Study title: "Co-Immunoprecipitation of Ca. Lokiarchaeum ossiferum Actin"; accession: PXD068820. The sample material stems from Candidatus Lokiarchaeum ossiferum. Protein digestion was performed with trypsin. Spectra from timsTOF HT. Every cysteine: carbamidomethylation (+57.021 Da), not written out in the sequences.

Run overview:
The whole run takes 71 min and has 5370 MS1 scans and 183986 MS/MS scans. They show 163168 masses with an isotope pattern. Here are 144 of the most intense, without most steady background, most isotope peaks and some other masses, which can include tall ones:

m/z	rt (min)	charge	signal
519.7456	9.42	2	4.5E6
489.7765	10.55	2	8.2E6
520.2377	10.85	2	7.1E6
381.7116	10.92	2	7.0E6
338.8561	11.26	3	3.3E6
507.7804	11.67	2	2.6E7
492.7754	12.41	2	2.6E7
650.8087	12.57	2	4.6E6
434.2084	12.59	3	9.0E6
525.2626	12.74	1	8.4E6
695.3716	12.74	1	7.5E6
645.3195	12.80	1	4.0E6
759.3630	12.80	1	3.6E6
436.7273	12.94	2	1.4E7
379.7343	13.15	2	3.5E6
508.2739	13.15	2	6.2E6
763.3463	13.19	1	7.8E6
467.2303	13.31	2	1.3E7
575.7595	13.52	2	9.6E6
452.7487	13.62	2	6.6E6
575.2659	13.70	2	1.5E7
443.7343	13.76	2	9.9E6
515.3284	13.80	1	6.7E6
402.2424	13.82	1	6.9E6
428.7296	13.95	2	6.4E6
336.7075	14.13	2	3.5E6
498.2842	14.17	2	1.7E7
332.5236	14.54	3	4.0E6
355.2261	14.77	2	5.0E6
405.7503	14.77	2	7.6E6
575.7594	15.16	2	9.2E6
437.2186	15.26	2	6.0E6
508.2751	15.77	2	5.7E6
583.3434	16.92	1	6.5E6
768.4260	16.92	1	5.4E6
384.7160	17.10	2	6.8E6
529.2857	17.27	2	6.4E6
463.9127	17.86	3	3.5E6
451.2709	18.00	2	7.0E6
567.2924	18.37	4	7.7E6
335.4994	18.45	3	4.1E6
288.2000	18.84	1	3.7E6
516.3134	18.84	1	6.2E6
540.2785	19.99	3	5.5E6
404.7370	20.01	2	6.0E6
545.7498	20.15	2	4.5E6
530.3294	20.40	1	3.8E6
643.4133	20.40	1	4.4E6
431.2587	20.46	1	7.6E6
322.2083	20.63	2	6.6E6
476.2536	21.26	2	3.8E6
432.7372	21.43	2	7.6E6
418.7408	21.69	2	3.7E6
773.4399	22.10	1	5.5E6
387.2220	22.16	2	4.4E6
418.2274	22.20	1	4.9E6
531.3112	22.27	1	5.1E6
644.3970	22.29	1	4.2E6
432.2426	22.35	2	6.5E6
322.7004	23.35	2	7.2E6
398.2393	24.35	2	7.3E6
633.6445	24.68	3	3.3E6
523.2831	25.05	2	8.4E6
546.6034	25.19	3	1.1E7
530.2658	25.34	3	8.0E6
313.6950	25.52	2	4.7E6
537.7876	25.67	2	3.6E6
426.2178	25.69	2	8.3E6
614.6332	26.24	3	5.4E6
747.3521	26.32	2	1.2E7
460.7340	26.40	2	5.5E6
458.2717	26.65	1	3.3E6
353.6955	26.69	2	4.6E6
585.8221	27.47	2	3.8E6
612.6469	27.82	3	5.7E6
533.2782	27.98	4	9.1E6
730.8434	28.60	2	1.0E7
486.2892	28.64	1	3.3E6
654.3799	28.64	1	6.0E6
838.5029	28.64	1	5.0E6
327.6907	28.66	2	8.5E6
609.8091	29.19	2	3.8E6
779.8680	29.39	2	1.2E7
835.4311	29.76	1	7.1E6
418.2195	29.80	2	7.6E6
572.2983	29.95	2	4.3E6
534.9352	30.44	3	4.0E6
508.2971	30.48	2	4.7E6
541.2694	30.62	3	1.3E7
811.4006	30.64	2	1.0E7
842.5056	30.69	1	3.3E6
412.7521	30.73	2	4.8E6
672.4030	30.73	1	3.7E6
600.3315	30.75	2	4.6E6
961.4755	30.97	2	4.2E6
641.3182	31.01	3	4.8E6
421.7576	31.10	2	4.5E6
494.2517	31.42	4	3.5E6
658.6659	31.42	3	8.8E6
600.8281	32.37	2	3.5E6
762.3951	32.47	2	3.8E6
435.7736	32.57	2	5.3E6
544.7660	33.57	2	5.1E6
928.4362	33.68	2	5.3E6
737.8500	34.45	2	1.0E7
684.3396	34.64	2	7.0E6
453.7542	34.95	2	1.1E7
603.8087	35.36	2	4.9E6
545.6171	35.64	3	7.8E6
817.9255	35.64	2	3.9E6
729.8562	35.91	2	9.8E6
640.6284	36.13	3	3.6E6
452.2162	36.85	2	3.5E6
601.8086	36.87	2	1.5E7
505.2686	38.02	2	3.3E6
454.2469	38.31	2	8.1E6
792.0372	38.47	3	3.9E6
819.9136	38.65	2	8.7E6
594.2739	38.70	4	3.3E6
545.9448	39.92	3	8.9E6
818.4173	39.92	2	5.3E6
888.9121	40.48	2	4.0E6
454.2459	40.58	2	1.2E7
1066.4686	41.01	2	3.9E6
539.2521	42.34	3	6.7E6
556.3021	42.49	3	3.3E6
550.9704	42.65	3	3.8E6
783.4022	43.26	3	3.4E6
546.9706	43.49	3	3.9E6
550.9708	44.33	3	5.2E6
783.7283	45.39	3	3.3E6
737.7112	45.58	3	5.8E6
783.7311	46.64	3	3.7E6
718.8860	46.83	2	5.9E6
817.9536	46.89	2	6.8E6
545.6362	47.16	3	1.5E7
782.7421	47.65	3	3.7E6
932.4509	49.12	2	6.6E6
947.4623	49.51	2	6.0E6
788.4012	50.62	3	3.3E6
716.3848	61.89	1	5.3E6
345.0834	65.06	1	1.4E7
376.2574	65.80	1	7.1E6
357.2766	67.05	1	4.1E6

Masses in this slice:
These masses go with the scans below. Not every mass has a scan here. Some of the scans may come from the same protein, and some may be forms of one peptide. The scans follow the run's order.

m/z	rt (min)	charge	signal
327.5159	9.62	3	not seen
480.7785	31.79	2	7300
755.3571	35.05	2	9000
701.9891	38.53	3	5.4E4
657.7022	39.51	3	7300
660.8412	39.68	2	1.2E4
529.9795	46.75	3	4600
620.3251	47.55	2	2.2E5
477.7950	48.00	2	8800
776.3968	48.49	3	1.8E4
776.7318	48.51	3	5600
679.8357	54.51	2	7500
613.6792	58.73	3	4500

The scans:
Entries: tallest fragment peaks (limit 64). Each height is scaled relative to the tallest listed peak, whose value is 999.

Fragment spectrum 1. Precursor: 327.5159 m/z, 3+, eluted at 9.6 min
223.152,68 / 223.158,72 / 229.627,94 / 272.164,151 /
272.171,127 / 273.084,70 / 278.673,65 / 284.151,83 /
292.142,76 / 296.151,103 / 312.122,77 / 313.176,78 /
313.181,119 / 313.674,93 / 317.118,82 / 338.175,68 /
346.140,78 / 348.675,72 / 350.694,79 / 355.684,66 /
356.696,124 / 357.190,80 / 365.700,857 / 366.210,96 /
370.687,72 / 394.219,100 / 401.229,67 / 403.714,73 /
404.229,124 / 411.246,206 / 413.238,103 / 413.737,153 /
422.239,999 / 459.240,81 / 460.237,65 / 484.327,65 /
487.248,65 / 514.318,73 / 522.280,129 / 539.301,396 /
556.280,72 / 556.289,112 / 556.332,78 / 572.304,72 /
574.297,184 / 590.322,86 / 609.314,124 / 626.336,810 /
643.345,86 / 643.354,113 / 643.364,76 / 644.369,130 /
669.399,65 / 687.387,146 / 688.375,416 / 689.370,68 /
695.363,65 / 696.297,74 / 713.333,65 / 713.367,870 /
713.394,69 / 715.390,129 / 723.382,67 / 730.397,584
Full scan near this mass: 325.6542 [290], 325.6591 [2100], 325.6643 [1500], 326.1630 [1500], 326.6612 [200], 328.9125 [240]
Best hit: HISSQRPR [99%]
Protein: Uncharacterized protein (NEF87_004387, A0ABY6HZ00)
Interpreted peaks:
y2+	272.171
y4+	556.332
y4++	278.673
y5+	643.364
y6+	730.397
y6++	365.700
y7++	422.239
b7++	403.714
y3-NH3+	411.246
y4-NH3+	539.301
y5-NH3+	626.336
y5-H2O++	313.181
y5-NH3++	313.674
y6-NH3+	713.367
y6-H2O++	356.696
y6-NH3++	357.190
y7-H2O++	413.238
y7-NH3++	413.737
a2+	223.158

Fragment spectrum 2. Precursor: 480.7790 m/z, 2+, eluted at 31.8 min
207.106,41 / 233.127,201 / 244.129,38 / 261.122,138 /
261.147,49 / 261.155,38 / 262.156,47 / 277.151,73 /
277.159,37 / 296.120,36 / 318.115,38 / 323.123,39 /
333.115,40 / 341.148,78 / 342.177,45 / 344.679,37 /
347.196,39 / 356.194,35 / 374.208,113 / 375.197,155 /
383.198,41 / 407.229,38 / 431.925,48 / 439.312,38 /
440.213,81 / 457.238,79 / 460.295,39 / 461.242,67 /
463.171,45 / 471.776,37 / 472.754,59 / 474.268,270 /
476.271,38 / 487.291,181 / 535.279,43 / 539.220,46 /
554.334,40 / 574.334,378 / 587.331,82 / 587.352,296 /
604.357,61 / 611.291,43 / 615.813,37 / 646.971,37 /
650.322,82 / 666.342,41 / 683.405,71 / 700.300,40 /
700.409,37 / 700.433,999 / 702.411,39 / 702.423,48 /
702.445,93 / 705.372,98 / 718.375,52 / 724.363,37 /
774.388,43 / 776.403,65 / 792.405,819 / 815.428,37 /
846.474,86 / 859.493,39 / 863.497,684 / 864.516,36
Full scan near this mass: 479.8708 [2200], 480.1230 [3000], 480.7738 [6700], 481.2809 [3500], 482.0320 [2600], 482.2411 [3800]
Best hit: PYLIVNNK [99%]
Protein: Uncharacterized protein (NEF87_004387, A0ABY6HZ00)
Interpreted peaks:
y2+	261.155
y3+	375.197
y4+	474.268
y5+	587.352
y6+	700.433
y7+	863.497
b2+	261.122
b3+	374.208
b4+	487.291
b6+	700.409
y2-NH3+	244.129
y4-NH3+	457.238
y6-NH3+	683.405
y7-NH3+	846.474
b3-H2O+	356.194
a2+	233.127
prec-H2O++	471.776

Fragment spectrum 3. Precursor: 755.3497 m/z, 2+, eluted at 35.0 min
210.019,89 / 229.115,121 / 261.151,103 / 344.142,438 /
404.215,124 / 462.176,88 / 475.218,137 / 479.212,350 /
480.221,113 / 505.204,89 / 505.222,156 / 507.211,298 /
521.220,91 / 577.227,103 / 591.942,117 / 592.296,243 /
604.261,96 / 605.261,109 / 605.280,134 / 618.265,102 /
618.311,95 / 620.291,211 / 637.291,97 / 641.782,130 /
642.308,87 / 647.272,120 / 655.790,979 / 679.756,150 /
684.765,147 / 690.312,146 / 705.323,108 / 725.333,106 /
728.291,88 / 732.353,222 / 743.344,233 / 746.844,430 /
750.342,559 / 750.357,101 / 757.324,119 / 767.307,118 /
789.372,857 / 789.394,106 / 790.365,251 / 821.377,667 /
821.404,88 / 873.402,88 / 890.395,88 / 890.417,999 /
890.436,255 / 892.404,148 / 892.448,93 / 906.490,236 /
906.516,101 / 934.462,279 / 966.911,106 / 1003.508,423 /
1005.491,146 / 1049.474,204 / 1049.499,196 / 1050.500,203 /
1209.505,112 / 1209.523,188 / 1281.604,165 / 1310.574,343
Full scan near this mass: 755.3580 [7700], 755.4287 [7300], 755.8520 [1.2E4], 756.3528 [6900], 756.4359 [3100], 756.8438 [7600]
Best hit: VEDYLTGNIDENK [99%]
Protein: Uncharacterized protein (NEF87_004387, A0ABY6HZ00)
Interpreted peaks:
y2+	261.151
y4+	505.222
y5+	618.311
y6+	732.353
y7+	789.372
y8+	890.417
y9+	1003.508
y11+	1281.604
b2+	229.115
b3+	344.142
b4+	507.211
b5+	620.291
b8+	892.404
b9+	1005.491
y8-NH3+	873.402
a4+	479.212
a5+	592.296
prec-NH3++	746.844
internal EDYL	521.220

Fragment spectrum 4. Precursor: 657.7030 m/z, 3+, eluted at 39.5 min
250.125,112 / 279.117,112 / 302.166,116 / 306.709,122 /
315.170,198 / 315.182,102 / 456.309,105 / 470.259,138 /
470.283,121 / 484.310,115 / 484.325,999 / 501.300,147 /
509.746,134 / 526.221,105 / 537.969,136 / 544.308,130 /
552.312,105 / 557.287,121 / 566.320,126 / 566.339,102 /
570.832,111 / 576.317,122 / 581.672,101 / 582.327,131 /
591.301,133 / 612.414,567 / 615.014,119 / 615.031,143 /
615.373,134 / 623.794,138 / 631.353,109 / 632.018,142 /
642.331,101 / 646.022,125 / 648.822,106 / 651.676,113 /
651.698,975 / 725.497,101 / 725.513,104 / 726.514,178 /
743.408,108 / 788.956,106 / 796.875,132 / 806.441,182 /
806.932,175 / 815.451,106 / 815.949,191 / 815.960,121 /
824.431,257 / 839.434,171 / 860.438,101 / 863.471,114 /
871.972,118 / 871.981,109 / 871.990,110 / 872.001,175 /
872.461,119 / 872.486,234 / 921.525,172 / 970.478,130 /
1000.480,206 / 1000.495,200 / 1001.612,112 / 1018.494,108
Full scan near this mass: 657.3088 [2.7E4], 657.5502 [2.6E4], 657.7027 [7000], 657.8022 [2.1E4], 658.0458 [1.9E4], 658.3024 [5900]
Best hit: EVLQNKEEFEIKPVIR [99%]
Protein: Uncharacterized protein (NEF87_004387, A0ABY6HZ00)
Interpreted peaks:
y4+	484.325
y5+	612.414
y5++	306.709
y6+	725.497
y8+	1001.612
y13++	815.451
y14++	871.990
y15++	921.525
b4+	470.259
b8+	970.478
b10++	623.794
y13-H2O++	806.441
y13-NH3++	806.932
y14-NH3++	863.471
prec-H2O+++	651.698
y13++ M+1	815.949

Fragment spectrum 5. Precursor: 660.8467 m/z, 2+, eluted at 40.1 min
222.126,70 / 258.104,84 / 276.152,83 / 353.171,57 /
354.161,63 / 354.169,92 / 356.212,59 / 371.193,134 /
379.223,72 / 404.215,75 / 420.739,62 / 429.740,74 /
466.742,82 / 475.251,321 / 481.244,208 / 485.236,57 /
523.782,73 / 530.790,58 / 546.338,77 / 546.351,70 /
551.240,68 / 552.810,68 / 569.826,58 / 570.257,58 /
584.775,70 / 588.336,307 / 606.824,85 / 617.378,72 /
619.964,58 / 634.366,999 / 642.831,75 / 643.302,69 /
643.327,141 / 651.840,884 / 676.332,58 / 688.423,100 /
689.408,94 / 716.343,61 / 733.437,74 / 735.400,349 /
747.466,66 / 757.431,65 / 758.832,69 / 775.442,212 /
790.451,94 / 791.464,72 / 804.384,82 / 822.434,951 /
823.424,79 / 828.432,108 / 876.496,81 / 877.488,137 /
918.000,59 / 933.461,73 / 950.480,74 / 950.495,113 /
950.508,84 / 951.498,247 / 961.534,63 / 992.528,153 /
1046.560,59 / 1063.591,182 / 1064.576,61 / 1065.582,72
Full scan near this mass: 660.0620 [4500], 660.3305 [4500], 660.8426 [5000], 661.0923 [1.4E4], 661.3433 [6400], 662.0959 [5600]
Best hit: QELQSFLAQEK [99%]
Protein: Uncharacterized protein (NEF87_004387, A0ABY6HZ00)
Interpreted peaks:
y2+	276.152
y3+	404.215
y4+	475.251
y5+	588.336
y6+	735.400
y7+	822.434
y8+	950.495
y9+	1063.591
b2+	258.104
b3+	371.193
y8-NH3+	933.461
y8-H2O++	466.742
y9-NH3+	1046.560
y9-NH3++	523.782
b3-NH3+	354.169
b4-H2O+	481.244
b7-H2O+	828.432
prec-H2O++	651.840

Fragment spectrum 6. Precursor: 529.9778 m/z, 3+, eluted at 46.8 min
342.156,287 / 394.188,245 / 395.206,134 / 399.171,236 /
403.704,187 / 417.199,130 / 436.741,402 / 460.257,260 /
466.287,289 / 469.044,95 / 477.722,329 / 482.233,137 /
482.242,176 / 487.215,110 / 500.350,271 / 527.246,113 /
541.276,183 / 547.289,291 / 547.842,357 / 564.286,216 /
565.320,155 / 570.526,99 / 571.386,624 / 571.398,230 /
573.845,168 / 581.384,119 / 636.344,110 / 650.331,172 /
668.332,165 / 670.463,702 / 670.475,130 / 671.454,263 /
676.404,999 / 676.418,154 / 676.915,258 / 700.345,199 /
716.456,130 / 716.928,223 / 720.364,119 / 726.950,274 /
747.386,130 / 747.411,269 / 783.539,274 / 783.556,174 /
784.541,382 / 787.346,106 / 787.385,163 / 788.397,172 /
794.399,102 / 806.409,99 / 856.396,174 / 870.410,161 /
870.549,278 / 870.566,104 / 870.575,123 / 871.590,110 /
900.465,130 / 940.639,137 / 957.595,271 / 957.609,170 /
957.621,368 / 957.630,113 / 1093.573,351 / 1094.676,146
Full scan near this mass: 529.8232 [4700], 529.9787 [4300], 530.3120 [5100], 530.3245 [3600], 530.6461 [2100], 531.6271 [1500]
Best hit: HVGISHSSIVAVLLR [99%]
Protein: Uncharacterized protein (NEF87_004387, A0ABY6HZ00)
Interpreted peaks:
y4+	500.350
y5+	571.398
y6+	670.463
y7+	783.539
y8+	870.575
y9+	957.609
y10+	1094.676
y10++	547.842
y13++	676.404
y14-H2O++	716.928
b7-H2O+	700.345
b8-H2O+	787.385
b9-H2O+	900.465
internal GISH	395.206

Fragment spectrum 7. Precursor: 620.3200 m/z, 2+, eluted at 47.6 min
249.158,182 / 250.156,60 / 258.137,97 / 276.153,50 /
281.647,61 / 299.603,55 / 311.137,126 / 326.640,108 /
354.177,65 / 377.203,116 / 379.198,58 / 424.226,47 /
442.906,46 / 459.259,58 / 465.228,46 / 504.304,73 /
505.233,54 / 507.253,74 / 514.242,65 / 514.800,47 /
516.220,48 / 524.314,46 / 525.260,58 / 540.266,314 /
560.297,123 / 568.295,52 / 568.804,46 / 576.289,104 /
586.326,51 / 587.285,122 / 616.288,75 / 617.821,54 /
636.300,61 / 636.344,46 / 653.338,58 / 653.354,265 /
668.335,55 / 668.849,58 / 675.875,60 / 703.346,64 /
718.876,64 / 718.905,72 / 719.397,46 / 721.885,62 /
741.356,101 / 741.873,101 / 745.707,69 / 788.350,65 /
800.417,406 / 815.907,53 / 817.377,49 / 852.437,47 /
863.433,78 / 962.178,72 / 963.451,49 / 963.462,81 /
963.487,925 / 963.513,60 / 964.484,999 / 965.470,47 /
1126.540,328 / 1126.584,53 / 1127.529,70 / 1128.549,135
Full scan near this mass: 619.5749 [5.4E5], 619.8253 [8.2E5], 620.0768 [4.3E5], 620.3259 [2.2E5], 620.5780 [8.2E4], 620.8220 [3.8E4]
Best hit: IYYFLYTEK [99%]
Protein: Uncharacterized protein (NEF87_004387, A0ABY6HZ00)
Interpreted peaks:
y2+	276.153
y3+	377.203
y4+	540.266
y5+	653.354
y6+	800.417
y7+	963.487
y8+	1126.540
b4+	587.285
b6+	863.433
b7+	964.484
a2+	249.158
internal YF	311.137
internal YFL	424.226

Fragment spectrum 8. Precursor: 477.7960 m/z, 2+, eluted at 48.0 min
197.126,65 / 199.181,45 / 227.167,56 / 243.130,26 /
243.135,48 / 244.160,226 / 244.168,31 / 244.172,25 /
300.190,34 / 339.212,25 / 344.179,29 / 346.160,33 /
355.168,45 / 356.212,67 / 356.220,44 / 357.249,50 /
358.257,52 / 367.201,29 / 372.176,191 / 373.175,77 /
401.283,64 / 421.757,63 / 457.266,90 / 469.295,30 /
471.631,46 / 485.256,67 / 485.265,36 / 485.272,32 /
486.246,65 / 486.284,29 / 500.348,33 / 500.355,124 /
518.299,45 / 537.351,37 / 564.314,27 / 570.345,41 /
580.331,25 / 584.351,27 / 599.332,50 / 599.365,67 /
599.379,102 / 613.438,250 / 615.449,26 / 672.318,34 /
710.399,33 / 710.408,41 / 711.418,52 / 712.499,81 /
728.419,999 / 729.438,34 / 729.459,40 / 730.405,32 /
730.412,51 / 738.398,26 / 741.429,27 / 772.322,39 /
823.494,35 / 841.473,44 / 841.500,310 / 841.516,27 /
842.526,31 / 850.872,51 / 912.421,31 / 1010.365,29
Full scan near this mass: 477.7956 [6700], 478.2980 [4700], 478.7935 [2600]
Best hit: LLELEIPK [99%]
Protein: Uncharacterized protein (NEF87_004387, A0ABY6HZ00)
Interpreted peaks:
y2+	244.168
y3+	357.249
y4+	486.284
y5+	599.379
y5++	300.190
y6+	728.419
y7+	841.500
b3+	356.220
b4+	469.295
b6+	711.418
y6-H2O+	710.408
y7-H2O+	823.494
b5-H2O+	580.331
a2+	199.181
internal ELE	372.176
internal LELE	485.256

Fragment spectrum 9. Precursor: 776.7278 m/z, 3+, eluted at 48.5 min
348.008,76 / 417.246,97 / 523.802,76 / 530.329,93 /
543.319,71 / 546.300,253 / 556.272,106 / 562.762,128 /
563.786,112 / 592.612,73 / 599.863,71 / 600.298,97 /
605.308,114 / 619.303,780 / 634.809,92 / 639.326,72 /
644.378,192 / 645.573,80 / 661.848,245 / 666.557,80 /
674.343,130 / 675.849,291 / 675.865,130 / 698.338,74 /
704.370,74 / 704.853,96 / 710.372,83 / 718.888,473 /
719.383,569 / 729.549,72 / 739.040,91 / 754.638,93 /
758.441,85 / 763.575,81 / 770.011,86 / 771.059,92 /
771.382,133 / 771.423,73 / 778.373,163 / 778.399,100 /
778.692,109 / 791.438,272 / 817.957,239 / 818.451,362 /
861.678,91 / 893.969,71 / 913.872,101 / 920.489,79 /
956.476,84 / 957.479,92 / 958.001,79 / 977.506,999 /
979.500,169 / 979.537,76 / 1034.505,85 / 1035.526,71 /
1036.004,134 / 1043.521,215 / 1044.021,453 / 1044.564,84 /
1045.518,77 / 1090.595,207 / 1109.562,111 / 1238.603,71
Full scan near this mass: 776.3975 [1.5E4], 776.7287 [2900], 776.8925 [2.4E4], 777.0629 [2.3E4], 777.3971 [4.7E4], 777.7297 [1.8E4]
Best hit: IQQVLHTCEQIGEFNLIER as its M+1 isotope [60%]; or IQQ[+0.9840]VLHTCEQIGEFNLIER [15%]; or IQ[+0.9840]QVLHTCEQIGEFNLIER [5%]; or something else [20%]
Protein: Uncharacterized protein (NEF87_004387, A0ABY6HZ00)
Interpreted peaks for the leading candidate:
y3+	417.246
y4+	530.329
y5+	644.378
y6+	791.438
y7+	920.489
y8+	977.506
y9+	1090.595
y11++	674.343
y16++	979.500
y17++	1043.521
b9+	1109.562
b10++	619.303
b11++	675.849
y17-H2O++	1034.505
y17++ M+1	1044.021

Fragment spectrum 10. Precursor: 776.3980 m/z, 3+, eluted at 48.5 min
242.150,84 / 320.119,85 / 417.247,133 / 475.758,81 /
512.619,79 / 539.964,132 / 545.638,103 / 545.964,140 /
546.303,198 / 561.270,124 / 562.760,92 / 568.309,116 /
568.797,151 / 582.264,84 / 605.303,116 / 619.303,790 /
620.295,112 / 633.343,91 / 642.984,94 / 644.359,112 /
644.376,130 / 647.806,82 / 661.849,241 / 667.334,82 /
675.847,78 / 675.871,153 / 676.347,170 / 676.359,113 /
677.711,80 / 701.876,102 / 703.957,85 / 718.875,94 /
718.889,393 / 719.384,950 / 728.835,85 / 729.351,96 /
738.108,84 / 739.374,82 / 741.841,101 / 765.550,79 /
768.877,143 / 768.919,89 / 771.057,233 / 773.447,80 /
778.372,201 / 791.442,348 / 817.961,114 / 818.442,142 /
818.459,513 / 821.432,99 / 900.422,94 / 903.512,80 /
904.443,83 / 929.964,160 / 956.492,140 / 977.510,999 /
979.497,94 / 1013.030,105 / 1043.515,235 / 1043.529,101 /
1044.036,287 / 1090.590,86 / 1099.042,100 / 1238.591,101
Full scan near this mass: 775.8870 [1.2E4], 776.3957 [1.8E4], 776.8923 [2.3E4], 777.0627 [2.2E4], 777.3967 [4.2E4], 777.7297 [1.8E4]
Best hit: IQQVLHTCEQIGEFNLIER [90%]
Protein: Uncharacterized protein (NEF87_004387, A0ABY6HZ00)
Interpreted peaks:
y3+	417.247
y5+	644.376
y6+	791.442
y8+	977.510
y9+	1090.590
y15++	929.964
y16++	979.497
y17++	1043.529
b2+	242.150
b10++	619.303
b11++	675.847
b13++	768.877
y18-NH3++	1099.042
b11-NH3++	667.334

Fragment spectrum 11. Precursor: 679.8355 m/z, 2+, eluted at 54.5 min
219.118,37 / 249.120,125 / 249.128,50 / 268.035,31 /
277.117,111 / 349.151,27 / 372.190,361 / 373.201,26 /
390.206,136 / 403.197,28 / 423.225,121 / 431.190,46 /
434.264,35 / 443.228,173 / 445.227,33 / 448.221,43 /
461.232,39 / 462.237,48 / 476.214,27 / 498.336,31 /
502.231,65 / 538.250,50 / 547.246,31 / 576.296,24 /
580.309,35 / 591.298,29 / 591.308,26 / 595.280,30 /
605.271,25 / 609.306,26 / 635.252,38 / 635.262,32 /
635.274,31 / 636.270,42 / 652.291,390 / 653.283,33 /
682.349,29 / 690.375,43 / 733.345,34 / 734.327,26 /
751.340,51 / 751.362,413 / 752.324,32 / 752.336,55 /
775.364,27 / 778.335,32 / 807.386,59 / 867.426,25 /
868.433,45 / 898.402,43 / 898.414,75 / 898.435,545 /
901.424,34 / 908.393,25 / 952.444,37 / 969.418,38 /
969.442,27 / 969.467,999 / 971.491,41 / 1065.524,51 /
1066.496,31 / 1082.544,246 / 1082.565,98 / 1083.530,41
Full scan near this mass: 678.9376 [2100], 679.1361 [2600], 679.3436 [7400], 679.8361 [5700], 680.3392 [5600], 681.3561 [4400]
Best hit: EFIAFVNDFEK [99%]
Protein: Uncharacterized protein (NEF87_004387, A0ABY6HZ00)
Interpreted peaks:
y3+	423.225
y4+	538.250
y5+	652.291
y6+	751.362
y7+	898.435
y8+	969.467
y9+	1082.544
b2+	277.117
b3+	390.206
b4+	461.232
b9+	1083.530
y5-NH3+	635.262
y6-H2O+	733.345
y6-NH3+	734.327
y8-NH3+	952.444
b3-H2O+	372.190
b4-H2O+	443.228
b9-H2O+	1065.524
b9-NH3+	1066.496
a2+	249.120
internal FVND	476.214

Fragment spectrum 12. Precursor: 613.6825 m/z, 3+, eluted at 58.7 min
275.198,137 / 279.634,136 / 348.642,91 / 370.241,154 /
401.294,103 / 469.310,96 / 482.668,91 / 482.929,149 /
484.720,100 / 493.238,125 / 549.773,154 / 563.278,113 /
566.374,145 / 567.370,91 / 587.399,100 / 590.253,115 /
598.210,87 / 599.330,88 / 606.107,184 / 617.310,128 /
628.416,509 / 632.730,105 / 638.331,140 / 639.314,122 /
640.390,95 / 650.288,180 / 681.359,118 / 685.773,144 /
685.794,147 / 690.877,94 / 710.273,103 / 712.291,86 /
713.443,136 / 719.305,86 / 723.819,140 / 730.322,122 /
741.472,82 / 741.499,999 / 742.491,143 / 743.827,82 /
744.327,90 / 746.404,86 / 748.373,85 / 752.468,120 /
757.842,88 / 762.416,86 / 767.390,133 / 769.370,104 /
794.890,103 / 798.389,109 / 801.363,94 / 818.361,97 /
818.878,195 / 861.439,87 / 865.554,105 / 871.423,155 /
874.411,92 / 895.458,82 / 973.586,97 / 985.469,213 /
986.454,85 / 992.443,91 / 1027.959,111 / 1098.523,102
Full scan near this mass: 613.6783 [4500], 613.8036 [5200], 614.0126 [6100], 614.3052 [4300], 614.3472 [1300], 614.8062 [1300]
Best hit: KIQEEENNILNIILR [90%]
Protein: Uncharacterized protein (NEF87_004387, A0ABY6HZ00)
Interpreted peaks:
y3+	401.294
y5+	628.416
y6+	741.499
b3+	370.241
b7+	871.423
b8+	985.469
b8++	493.238
b9+	1098.523
b9++	549.773
b8-NH3++	484.720

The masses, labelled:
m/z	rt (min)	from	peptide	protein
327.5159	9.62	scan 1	HISSQRPR	Uncharacterized protein (A0ABY6HZ00)
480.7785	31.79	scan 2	PYLIVNNK	Uncharacterized protein (A0ABY6HZ00)
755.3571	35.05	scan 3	VEDYLTGNIDENK	Uncharacterized protein (A0ABY6HZ00)
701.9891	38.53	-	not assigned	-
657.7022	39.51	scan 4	EVLQNKEEFEIKPVIR	Uncharacterized protein (A0ABY6HZ00)
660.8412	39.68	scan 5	QELQSFLAQEK	Uncharacterized protein (A0ABY6HZ00)
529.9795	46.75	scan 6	HVGISHSSIVAVLLR	Uncharacterized protein (A0ABY6HZ00)
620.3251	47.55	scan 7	IYYFLYTEK	Uncharacterized protein (A0ABY6HZ00)
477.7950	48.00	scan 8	LLELEIPK	Uncharacterized protein (A0ABY6HZ00)
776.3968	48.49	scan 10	IQQVLHTCEQIGEFNLIER	Uncharacterized protein (A0ABY6HZ00)
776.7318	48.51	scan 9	IQQVLHTCEQIGEFNLIER as its M+1 isotope (modification uncertain)	Uncharacterized protein (A0ABY6HZ00)
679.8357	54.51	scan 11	EFIAFVNDFEK	Uncharacterized protein (A0ABY6HZ00)
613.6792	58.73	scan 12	KIQEEENNILNIILR	Uncharacterized protein (A0ABY6HZ00)

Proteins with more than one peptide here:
- Scans 1, 2, 3, 4, 5, 6, 7, 8, 9, 10, 11 and 12: 11 peptides of Uncharacterized protein (NEF87_004387, A0ABY6HZ00). These scans cover residues 212-219, 263-284, 295-305, 317-331, 470-488, 574-589, 597-615, 622-636 and 829-836 of its 918 residues.